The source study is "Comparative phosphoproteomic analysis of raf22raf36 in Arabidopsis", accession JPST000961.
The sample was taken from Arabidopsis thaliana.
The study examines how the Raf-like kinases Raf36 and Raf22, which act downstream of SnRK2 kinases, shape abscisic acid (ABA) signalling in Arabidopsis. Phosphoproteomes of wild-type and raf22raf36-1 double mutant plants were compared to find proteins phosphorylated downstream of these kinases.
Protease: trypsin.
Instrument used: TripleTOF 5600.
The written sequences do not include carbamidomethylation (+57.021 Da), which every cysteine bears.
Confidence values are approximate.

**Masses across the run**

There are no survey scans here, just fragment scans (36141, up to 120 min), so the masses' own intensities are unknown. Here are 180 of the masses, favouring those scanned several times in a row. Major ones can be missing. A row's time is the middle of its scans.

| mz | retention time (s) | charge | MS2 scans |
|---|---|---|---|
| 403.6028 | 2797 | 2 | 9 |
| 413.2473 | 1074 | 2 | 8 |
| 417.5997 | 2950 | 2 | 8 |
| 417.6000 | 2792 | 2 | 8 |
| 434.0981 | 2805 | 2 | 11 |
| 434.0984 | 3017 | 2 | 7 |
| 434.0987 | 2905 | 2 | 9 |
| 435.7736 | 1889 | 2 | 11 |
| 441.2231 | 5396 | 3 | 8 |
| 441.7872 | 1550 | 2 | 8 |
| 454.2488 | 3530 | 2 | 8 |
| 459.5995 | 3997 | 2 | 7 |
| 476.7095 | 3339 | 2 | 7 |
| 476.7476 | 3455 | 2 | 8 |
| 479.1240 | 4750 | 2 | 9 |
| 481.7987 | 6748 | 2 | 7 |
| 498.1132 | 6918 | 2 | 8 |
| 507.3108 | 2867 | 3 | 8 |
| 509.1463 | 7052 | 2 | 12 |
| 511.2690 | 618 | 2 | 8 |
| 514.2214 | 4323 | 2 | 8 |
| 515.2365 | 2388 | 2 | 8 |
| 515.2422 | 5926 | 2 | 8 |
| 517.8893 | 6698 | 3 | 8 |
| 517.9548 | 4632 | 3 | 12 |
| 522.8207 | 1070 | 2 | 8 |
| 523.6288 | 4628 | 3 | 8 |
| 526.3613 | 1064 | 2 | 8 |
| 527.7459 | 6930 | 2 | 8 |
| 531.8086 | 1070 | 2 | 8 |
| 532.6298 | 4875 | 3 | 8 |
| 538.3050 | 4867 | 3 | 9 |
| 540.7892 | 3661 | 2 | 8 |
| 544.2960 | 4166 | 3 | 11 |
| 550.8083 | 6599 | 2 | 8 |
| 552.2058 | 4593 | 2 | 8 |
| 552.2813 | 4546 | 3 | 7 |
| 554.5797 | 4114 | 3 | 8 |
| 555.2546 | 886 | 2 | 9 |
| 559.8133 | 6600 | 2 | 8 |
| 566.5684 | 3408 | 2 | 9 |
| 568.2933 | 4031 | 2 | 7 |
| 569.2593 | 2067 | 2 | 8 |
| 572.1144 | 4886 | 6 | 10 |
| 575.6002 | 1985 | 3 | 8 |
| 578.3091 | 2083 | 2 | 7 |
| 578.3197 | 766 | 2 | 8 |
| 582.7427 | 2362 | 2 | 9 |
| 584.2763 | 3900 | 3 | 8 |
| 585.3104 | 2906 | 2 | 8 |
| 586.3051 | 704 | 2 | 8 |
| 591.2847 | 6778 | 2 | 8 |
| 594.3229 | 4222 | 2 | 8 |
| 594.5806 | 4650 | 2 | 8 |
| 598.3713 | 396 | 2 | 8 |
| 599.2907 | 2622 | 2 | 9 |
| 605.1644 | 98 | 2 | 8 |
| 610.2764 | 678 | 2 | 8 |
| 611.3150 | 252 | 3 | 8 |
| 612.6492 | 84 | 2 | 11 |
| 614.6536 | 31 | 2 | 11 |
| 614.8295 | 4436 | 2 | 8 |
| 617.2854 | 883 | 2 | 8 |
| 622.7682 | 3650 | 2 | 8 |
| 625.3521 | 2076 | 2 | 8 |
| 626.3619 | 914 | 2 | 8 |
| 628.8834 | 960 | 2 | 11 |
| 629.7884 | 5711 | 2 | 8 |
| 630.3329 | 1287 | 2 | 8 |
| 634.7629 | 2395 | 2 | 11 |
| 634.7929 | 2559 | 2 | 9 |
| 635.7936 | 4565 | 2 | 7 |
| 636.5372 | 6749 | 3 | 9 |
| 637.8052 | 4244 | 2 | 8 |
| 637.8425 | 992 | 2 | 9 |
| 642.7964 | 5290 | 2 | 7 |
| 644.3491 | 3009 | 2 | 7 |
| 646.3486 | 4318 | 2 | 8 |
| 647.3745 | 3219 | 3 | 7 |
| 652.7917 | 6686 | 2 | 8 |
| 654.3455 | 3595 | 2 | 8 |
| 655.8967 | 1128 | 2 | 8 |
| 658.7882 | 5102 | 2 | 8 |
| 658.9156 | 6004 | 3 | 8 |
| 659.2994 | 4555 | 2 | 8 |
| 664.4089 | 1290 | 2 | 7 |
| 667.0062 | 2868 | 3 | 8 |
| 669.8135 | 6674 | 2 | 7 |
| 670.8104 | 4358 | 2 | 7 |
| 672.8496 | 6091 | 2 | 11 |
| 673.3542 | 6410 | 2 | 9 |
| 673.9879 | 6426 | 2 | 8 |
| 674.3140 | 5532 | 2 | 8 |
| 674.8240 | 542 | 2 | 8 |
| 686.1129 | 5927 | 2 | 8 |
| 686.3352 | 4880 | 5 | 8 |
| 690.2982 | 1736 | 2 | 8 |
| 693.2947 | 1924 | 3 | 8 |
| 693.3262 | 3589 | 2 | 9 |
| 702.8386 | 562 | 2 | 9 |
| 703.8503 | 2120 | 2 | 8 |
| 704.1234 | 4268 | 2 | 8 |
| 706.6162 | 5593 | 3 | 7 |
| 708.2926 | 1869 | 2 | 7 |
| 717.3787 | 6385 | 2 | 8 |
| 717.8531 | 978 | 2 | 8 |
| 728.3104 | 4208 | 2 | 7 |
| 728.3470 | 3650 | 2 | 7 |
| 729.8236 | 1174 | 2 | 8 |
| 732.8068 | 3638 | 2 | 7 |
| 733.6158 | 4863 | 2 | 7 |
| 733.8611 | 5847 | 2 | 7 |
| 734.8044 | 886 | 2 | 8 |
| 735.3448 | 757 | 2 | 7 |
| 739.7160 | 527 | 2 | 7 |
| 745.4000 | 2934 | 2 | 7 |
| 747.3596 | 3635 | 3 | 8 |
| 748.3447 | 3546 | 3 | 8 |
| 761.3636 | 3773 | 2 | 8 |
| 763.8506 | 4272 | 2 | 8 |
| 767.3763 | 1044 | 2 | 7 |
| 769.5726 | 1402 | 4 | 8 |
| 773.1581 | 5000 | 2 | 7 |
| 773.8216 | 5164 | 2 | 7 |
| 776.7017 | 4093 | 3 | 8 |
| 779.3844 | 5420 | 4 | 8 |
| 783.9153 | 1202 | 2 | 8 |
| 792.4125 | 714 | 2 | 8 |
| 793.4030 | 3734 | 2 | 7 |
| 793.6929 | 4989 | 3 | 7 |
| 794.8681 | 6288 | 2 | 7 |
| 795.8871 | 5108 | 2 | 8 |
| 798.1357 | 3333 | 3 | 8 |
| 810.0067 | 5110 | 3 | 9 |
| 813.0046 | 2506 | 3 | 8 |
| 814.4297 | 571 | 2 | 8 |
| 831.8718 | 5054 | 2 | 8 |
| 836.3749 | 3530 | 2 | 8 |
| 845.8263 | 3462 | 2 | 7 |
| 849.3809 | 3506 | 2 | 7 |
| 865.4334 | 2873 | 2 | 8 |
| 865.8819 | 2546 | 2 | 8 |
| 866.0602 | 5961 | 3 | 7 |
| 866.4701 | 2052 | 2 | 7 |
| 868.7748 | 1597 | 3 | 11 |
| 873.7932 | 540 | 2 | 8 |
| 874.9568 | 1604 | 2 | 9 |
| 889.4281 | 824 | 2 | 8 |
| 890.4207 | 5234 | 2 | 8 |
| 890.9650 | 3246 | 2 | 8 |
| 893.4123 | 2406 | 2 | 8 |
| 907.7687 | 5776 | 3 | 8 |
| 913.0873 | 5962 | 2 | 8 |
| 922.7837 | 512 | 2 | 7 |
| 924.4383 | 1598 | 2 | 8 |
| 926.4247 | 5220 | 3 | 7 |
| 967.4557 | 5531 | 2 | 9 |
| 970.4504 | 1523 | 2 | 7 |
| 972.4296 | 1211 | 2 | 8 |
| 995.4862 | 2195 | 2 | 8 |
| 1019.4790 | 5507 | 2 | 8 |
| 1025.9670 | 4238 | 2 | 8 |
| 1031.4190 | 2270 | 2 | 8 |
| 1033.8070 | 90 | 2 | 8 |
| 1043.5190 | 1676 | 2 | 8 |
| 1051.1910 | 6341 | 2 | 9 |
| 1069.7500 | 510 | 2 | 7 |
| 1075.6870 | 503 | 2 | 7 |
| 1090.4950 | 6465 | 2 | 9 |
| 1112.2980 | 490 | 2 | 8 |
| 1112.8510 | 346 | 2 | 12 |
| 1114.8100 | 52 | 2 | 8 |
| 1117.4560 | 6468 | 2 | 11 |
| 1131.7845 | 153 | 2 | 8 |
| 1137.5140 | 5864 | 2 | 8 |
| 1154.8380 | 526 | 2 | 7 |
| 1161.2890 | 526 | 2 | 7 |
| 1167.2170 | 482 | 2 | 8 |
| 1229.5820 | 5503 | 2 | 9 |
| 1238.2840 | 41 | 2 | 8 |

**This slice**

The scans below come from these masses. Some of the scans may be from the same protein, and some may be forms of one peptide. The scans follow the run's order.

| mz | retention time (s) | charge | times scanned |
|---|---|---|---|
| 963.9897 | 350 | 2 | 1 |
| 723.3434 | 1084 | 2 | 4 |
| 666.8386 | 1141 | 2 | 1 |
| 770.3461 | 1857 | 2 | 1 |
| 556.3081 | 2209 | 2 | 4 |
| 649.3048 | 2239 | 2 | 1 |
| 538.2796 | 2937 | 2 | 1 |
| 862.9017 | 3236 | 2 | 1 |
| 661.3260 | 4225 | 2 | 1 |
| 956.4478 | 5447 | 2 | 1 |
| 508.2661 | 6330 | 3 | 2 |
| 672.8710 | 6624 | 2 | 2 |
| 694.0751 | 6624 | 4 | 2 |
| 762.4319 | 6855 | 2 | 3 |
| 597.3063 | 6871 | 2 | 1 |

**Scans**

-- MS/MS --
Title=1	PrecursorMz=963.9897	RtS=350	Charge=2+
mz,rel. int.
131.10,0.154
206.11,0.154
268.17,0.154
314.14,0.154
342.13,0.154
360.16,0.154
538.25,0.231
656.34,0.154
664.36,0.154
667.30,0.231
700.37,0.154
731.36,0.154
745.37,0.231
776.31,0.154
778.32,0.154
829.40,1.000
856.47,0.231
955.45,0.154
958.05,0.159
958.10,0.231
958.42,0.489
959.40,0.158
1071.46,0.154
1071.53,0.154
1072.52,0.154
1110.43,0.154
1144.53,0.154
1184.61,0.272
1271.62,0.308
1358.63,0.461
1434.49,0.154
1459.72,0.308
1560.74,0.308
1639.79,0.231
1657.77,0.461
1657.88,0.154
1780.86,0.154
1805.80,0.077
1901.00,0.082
ID: LGVPTTSSLLYQEEFDK
Chance of being right: 0.99
Alternatives: -
From: Ferredoxin--NADP reductase, leaf isozyme 2, chloroplastic (LFNR2, Q8W493)
Explained peaks: 538.25 (y4), 667.30 (y5), 778.32 (y6-NH3), 829.40 (y14^2), 856.47 (b9), 958.42 (y7), 1184.61 (y9), 1271.62 (y10), 1358.63 (y11), 1459.72 (y12), 1560.74 (y13), 1639.79 (y14-H2O), 1657.77 (y14), 1780.86 (b16)

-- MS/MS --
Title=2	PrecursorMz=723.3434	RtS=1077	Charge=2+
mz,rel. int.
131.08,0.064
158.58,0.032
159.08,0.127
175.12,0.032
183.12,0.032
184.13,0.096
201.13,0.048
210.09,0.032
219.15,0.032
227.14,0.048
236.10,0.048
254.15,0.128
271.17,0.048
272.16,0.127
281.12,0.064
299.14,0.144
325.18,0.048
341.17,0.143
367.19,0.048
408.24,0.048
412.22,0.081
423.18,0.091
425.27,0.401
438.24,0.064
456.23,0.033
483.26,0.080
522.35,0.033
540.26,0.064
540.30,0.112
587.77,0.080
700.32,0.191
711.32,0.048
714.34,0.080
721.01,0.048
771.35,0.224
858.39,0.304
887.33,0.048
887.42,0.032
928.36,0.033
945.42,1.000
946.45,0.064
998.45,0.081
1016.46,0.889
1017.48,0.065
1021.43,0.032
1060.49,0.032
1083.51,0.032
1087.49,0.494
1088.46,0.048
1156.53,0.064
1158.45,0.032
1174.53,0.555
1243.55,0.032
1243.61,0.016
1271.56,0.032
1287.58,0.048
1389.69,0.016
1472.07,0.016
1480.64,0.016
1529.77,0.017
ID: SALSAASSACDHIR
Chance of being right: 0.99
Alternatives: -
From: Malate dehydrogenase 1, cytoplasmic (MDH1, P93819) (or a close relative)
Explained peaks: 131.08 (a2), 159.08 (b2), 175.12 (y1), 254.15 (b3-H2O), 271.17 (y2-NH3), 272.16 (b3), 408.24 (y3-NH3), 412.22 (b5-H2O), 425.27 (y3), 483.26 (b6-H2O), 587.77 (y11^2), 700.32 (y5), 714.34 (prec-H2O^2), 771.35 (y6), 858.39 (y7), 945.42 (y8), 998.45 (y9-H2O), 1016.46 (y9), 1021.43 (b11), 1087.49 (y10), 1156.53 (y11-H2O), 1174.53 (y11), 1271.56 (b13)

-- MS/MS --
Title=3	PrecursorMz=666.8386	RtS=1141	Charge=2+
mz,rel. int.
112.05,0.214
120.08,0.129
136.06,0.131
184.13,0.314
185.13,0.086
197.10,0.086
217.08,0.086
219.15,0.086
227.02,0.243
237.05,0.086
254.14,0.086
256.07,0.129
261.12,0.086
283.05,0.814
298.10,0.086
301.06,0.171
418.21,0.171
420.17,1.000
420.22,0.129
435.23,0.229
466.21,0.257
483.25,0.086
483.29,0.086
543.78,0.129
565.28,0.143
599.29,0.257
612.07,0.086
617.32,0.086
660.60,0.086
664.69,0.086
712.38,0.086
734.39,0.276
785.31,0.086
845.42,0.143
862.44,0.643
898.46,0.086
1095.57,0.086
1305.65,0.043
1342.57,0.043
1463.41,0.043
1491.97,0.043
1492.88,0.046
ID: VFSHQGEIPYR
Chance of being right: 0.90
Alternatives: -
From: Ferredoxin--NADP reductase, leaf isozyme 2, chloroplastic (LFNR2, Q8W493)
Explained peaks: 219.15 (a2), 418.21 (y3-NH3), 435.23 (y3), 599.29 (b5), 734.39 (y6), 845.42 (y7-NH3), 862.44 (y7), 898.46 (b8)

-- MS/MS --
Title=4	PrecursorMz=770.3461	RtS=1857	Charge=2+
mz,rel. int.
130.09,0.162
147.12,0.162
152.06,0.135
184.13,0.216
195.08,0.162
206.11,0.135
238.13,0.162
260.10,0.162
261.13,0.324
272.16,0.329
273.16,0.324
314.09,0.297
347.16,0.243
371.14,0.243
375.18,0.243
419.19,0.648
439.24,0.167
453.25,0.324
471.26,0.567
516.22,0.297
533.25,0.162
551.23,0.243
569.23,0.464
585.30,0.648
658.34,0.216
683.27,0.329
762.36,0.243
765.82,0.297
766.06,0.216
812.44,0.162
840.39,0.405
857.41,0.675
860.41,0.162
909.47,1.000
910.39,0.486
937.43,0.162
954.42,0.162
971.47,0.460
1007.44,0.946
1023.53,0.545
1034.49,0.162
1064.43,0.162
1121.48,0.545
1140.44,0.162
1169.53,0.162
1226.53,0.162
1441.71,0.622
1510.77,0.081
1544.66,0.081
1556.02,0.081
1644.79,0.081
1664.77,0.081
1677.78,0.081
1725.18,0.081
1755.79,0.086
ID: SALM(ox)NPNLNPTGS(ph)K
Chance of being right: 0.90
Alternatives: SALM(ox)NPNLNPT(ph)GSK (0.10)
Positional isomers that this scan does not fully resolve.
From: Trihelix transcription factor ENAP1 (ENAP1, Q8VZI9)
Explained peaks (first sequence): 130.09 (y1-NH3), 272.16 (b3), 273.16 (y3-H3PO4), 419.19 (b4), 471.26 (y5-H3PO4), 516.22 (b5-NH3), 533.25 (b5), 551.23 (y5-H2O), 569.23 (y5), 585.30 (y6-H3PO4), 683.27 (y6), 812.44 (y8-H3PO4), 840.39 (b8-NH3), 857.41 (b8), 909.47 (y9-H3PO4), 910.39 (y8), 954.42 (b9-NH3), 971.47 (b9), 1007.44 (y9), 1023.53 (y10-H3PO4), 1121.48 (y10), 1169.53 (b11)

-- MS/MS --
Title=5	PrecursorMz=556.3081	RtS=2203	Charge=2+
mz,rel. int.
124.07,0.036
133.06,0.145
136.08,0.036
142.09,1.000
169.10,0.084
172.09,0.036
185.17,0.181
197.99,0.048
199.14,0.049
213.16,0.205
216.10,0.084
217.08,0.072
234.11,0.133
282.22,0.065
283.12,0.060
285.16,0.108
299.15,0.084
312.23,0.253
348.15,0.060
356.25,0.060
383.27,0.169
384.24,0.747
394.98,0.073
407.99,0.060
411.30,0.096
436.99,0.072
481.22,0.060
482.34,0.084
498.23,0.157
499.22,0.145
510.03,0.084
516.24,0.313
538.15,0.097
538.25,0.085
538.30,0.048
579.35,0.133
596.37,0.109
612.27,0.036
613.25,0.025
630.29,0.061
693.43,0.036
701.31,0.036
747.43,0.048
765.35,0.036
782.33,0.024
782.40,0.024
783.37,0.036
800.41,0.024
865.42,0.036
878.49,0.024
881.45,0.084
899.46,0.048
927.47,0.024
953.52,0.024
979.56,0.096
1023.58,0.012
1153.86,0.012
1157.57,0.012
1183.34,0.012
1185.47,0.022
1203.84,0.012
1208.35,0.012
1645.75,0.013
ID: VLVVANPANTN
Chance of being right: 0.99
Alternatives: -
From: Malate dehydrogenase 1, cytoplasmic (MDH1, P93819) (or a close relative)
Explained peaks: 133.06 (y1), 169.10 (internal PA), 185.17 (a2), 199.14 (internal VV), 213.16 (b2), 216.10 (y2-H2O), 217.08 (y2-NH3), 234.11 (y2), 285.16 (internal VAN), 312.23 (b3), 348.15 (y3), 383.27 (internal LVVA), 411.30 (b4), 482.34 (b5), 498.23 (y5-H2O), 499.22 (y5-NH3), 516.24 (y5), 579.35 (b6-NH3), 596.37 (b6), 612.27 (y6-H2O), 613.25 (y6-NH3), 630.29 (y6), 693.43 (b7), 701.31 (y7), 747.43 (b8-NH3), 783.37 (y8-NH3), 878.49 (b9), 881.45 (y9-H2O), 899.46 (y9), 979.56 (b10)

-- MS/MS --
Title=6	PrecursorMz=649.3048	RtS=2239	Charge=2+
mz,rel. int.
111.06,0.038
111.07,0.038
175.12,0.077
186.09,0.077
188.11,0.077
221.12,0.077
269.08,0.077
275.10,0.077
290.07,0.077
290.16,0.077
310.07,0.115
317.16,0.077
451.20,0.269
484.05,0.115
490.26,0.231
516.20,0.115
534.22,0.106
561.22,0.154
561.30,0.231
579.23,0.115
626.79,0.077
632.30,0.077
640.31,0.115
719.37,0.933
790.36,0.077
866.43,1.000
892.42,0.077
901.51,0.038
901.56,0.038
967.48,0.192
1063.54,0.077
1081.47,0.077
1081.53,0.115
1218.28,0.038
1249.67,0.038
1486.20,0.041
ID: DTNTFASASLDR
Chance of being right: 0.99
Alternatives: -
From: Coatomer subunit beta'-2 (At1g52360, Q9C827) (or a close relative)
Explained peaks: 175.12 (y1), 490.26 (y4), 561.22 (b5-H2O), 561.30 (y5), 579.23 (b5), 719.37 (y7), 866.43 (y8), 967.48 (y9), 1081.53 (y10)

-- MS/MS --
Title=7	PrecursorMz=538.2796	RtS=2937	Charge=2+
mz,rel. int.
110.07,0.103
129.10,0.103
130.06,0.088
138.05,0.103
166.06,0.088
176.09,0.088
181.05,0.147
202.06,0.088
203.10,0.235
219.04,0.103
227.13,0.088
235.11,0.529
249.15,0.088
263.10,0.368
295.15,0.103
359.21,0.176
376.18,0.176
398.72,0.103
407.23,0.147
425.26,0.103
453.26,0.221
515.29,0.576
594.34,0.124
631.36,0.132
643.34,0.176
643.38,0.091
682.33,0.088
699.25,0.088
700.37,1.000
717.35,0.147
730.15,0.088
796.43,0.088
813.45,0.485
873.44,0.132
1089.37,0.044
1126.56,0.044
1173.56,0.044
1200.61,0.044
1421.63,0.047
ID: DFLGQGVRPS
Chance of being right: 0.99
Alternatives: -
From: Beta-glucosidase 22 (BGLU22, Q9C8Y9)
Explained peaks: 203.10 (y2), 235.11 (a2), 263.10 (b2), 359.21 (y3), 376.18 (b3), 398.72 (y8-NH3^2), 407.23 (y8^2), 515.29 (y5), 643.34 (y6), 700.37 (y7), 717.35 (b7), 796.43 (y8-NH3), 813.45 (y8), 873.44 (b8)

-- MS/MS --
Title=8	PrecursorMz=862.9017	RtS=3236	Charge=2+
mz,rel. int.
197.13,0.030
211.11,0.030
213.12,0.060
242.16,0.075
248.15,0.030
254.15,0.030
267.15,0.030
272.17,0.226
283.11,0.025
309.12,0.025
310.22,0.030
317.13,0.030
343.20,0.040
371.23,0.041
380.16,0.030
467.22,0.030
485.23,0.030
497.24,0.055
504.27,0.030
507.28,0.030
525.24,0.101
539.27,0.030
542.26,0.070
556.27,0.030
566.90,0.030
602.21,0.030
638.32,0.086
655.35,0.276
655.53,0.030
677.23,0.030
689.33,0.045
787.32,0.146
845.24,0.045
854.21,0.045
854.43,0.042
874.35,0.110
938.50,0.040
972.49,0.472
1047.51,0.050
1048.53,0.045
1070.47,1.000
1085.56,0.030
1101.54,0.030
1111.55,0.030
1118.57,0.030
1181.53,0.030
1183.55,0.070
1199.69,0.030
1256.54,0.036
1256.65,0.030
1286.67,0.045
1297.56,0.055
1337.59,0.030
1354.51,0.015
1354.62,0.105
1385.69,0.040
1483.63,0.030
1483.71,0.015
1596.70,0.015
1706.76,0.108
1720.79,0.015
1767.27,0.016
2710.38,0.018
ID: AAVEGNLPVSGQYS(ph)PR
Chance of being right: 0.90
Alternatives: -
From: 6-phosphogluconate dehydrogenase, decarboxylating 1, chloroplastic (PGD1, Q9SH69)
Explained peaks: 197.13 (internal PV), 272.17 (y2), 525.24 (b6-NH3), 542.26 (b6), 638.32 (b7-NH3), 655.35 (b7), 689.33 (y6-H3PO4), 787.32 (y6), 874.35 (y7), 938.50 (b10), 972.49 (y9-H3PO4), 1070.47 (y9), 1183.55 (y10), 1256.65 (y12-H3PO4), 1337.59 (y12-NH3), 1354.62 (y12), 1385.69 (y13-H3PO4)

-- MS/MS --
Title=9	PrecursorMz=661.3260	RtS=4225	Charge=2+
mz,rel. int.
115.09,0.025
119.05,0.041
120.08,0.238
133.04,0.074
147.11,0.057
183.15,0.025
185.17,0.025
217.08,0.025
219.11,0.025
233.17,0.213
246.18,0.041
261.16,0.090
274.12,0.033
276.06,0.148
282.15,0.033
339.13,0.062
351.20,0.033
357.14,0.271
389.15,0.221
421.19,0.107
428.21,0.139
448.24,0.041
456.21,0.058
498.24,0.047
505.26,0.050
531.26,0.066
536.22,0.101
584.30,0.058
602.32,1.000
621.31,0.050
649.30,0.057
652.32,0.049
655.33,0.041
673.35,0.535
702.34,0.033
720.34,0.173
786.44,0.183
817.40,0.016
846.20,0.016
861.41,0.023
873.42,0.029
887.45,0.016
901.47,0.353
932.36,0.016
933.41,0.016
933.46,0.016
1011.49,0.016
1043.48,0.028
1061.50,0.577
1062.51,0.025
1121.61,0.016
ID: FLCDLAPGSDVK
Chance of being right: 0.99
Alternatives: -
From: Ferredoxin--NADP reductase, leaf isozyme 2, chloroplastic (LFNR2, Q8W493)
Explained peaks: 120.08 (F immonium), 147.11 (y1), 233.17 (a2), 246.18 (y2), 261.16 (b2), 276.06 (internal CD), 357.14 (internal PGSD), 389.15 (internal LCD), 421.19 (b3), 448.24 (y4), 456.21 (internal PGSDV), 505.26 (y5), 536.22 (b4), 584.30 (y6-H2O), 602.32 (y6), 621.31 (a5), 649.30 (b5), 652.32 (prec-H2O^2), 655.33 (y7-H2O), 673.35 (y7), 702.34 (b6-H2O), 720.34 (b6), 786.44 (y8), 817.40 (b7), 901.47 (y9), 1043.48 (y10-H2O), 1061.50 (y10)

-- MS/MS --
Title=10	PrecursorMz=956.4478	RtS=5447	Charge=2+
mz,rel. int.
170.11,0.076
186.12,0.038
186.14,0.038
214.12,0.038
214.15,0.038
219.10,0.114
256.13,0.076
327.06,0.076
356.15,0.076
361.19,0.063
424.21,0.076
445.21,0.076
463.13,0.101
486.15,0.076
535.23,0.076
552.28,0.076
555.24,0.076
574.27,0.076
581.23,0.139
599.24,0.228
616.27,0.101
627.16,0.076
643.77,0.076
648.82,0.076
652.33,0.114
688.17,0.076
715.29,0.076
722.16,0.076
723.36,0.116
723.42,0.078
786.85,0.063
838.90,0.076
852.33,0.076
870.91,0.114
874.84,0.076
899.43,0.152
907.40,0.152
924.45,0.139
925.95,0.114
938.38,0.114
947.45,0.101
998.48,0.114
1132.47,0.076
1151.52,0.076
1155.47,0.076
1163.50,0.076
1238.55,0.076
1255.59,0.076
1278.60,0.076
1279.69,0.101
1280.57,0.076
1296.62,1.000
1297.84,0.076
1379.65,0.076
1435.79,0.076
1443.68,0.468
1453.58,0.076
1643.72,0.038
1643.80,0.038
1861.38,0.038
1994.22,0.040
ID: NGPSLM(ox)PGGSFQAYDNIK
Chance of being right: 0.99
Alternatives: -
From: 6-phosphogluconate dehydrogenase, decarboxylating 1, chloroplastic (PGD1, Q9SH69)
Explained peaks: 356.15 (b4), 445.21 (internal PSLM(ox)), 552.28 (b6-CH4SO), 599.24 (b6-NH3), 616.27 (b6), 648.82 (y12^2), 652.33 (y5), 723.36 (y6), 870.91 (y16^2), 899.43 (y17^2), 924.45 (prec-CH4SO^2), 947.45 (prec-H2O^2), 998.48 (y8), 1278.60 (y12-H2O), 1296.62 (y12), 1379.65 (y13-CH4SO), 1443.68 (y13), 1643.80 (y15)

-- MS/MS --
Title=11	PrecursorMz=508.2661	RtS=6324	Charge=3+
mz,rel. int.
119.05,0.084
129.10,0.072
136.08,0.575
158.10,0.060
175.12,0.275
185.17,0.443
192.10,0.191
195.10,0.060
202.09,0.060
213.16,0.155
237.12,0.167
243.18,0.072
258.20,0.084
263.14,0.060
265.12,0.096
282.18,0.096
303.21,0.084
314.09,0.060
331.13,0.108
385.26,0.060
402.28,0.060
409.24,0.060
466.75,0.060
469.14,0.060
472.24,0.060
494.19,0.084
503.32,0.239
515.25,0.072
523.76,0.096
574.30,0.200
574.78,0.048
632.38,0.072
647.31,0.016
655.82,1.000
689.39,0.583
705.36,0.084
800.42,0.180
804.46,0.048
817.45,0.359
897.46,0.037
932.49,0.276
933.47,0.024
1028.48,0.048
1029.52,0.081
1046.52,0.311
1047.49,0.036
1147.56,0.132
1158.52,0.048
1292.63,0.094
ID: LVYTNDQGETVKGV
Chance of being right: 0.90
Alternatives: -
From: Ferredoxin--NADP reductase, leaf isozyme 2, chloroplastic (LFNR2, Q8W493)
Explained peaks: 136.08 (Y immonium), 185.17 (a2), 213.16 (b2), 263.14 (internal VY), 265.12 (internal YT), 331.13 (internal TND), 402.28 (y4), 466.75 (y9^2), 494.19 (internal YTND), 503.32 (y5), 515.25 (y10-NH3^2), 523.76 (y10^2), 574.30 (b5-NH3), 632.38 (y6), 647.31 (y12-NH3^2), 655.82 (y12^2), 689.39 (y7), 705.36 (y13^2), 800.42 (y8-NH3), 817.45 (y8), 932.49 (y9), 1046.52 (y10), 1147.56 (y11), 1292.63 (y12-H2O)

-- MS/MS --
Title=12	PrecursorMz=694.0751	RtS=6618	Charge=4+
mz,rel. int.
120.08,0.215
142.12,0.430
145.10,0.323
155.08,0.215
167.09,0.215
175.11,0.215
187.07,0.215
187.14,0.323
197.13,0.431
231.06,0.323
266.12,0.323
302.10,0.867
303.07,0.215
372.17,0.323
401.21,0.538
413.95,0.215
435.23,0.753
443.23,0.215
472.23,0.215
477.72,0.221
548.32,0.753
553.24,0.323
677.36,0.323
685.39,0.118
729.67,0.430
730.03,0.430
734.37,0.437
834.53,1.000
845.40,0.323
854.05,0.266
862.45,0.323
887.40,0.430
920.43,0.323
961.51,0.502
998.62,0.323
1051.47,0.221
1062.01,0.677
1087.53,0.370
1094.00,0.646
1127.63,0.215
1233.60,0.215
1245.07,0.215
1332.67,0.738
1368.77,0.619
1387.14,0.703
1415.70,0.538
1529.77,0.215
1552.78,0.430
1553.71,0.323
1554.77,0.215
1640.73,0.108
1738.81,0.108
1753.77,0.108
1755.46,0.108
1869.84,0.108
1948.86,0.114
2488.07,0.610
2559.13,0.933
ID: ITADDAPGETWHM(ox)VFSHQGEIPYR
Chance of being right: 0.90
Alternatives: -
From: Ferredoxin--NADP reductase, leaf isozyme 2, chloroplastic (LFNR2, Q8W493)
Explained peaks: 120.08 (F immonium), 187.14 (a2), 197.13 (b2-H2O), 302.10 (internal ADD), 401.21 (b4), 435.23 (y3), 548.32 (y4), 677.36 (y5), 729.67 (y18^3), 845.40 (y7-NH3), 862.45 (y7), 887.40 (y23^3), 1062.01 (y18-CH4SO^2), 1094.00 (y18^2), 1233.60 (y10), 1332.67 (y11), 1387.14 (prec^2), 1415.70 (y12-CH4SO), 2488.07 (y21), 2559.13 (y22)

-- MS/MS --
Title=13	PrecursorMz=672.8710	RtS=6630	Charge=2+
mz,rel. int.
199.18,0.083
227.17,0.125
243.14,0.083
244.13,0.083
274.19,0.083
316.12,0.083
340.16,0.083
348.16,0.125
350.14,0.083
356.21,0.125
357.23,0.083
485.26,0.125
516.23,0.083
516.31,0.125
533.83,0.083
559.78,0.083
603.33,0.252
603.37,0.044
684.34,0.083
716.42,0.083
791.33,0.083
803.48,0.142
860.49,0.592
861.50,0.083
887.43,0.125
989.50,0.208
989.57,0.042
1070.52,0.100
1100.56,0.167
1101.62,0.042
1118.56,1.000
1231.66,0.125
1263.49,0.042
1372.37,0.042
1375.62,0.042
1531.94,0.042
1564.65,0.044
ID: ILEEGSLSELVR
Chance of being right: 0.99
Alternatives: -
From: Xylose isomerase (XYLA, Q9FKK7)
Explained peaks: 274.19 (y2), 485.26 (b4), 516.31 (y4), 716.42 (y6), 860.49 (y8), 1100.56 (y10-H2O), 1118.56 (y10), 1231.66 (y11)

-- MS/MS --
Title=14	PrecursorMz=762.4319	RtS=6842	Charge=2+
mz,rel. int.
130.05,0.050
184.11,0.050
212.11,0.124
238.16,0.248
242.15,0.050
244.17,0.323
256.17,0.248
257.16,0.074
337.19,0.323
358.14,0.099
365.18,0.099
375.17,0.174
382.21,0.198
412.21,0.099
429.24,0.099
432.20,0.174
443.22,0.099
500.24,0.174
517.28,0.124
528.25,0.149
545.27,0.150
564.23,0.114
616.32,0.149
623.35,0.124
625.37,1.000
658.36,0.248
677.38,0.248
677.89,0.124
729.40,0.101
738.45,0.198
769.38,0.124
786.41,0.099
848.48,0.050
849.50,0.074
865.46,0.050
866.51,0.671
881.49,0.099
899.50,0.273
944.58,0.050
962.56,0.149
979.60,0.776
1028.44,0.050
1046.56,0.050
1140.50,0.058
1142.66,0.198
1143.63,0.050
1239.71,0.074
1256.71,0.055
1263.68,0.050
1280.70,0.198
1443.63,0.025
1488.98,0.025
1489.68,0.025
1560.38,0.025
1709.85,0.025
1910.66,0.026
ID: LGPNYLQLPVNAPK
Chance of being right: 0.99
Alternatives: -
From: Catalase-3 (CAT3, Q42547) (or a close relative)
Explained peaks: 242.15 (internal LQ), 244.17 (y2), 365.18 (b4-NH3), 375.17 (internal PNY), 382.21 (b4), 412.21 (y4-NH3), 429.24 (y4), 528.25 (b5-NH3), 545.27 (b5), 625.37 (y6), 658.36 (b6), 677.38 (y12^2), 738.45 (y7), 769.38 (b7-NH3), 786.41 (b7), 866.51 (y8), 881.49 (b8-H2O), 899.50 (b8), 962.56 (y9-NH3), 979.60 (y9), 1142.66 (y10), 1256.71 (y11), 1263.68 (b12-NH3), 1280.70 (b12)

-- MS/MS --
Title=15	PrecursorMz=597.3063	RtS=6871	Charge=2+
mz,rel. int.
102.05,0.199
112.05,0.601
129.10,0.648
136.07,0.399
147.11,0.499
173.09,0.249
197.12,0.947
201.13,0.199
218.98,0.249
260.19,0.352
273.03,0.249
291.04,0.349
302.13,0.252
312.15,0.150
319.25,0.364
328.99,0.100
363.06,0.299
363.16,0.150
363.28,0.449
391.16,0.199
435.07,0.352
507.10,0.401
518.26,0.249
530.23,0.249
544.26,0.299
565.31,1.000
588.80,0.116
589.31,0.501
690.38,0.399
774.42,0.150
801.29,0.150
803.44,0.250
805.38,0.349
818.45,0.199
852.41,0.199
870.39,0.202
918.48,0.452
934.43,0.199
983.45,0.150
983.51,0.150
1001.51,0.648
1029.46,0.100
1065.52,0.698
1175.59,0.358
ID: KM(ox)DLTAEELK
Chance of being right: 0.99
Alternatives: -
From: Malate dehydrogenase 1, cytoplasmic (MDH1, P93819) (or a close relative)
Explained peaks: 102.05 (E immonium), 129.10 (y1-H2O), 147.11 (y1), 260.19 (y2), 302.13 (internal TAE), 391.16 (b3), 588.80 (prec-NH3^2), 589.31 (y5), 690.38 (y6), 803.44 (y7), 805.38 (b7), 918.48 (y8), 934.43 (b8), 1001.51 (y9-CH4SO), 1065.52 (y9)

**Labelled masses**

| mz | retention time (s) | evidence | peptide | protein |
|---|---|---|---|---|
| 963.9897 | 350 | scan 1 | LGVPTTSSLLYQEEFDK | LFNR2 |
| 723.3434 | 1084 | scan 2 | SALSAASSACDHIR | MDH1 (or a close relative) |
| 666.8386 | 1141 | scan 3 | VFSHQGEIPYR | LFNR2 |
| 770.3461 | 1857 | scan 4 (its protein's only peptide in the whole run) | SALM(ox)NPNLNPTGS(ph)K (site uncertain) | ENAP1 (rests on one peptide) |
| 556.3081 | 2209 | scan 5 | VLVVANPANTN | MDH1 (or a close relative) |
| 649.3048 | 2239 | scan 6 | DTNTFASASLDR | At1g52360 (or a close relative) |
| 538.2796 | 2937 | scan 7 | DFLGQGVRPS | BGLU22 |
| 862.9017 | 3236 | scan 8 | AAVEGNLPVSGQYS(ph)PR | PGD1 |
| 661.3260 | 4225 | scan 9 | FLCDLAPGSDVK | LFNR2 |
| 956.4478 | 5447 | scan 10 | NGPSLM(ox)PGGSFQAYDNIK | PGD1 |
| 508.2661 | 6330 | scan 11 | LVYTNDQGETVKGV | LFNR2 |
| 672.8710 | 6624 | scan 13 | ILEEGSLSELVR | XYLA |
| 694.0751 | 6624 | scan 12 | ITADDAPGETWHM(ox)VFSHQGEIPYR | LFNR2 |
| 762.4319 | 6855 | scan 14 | LGPNYLQLPVNAPK | CAT3 (or a close relative) |
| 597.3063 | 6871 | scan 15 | KM(ox)DLTAEELK | MDH1 (or a close relative) |

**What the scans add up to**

- Scans 1, 3, 9, 11 and 12: 5 peptides of Ferredoxin--NADP reductase, leaf isozyme 2, chloroplastic (LFNR2, Q8W493). These scans cover residues 103-126, 173-186, 190-201 and 257-273 of its 369 residues.
- Scans 2, 5 and 15: 3 peptides of Malate dehydrogenase 1, cytoplasmic (MDH1, P93819). These scans cover residues 127-137, 243-256 and 312-321 of its 332 residues. Each could also come from a close relative.
- Scans 8 and 10: 2 peptides of 6-phosphogluconate dehydrogenase, decarboxylating 1, chloroplastic (PGD1, Q9SH69). These scans cover residues 49-64 and 142-159 of its 487 residues.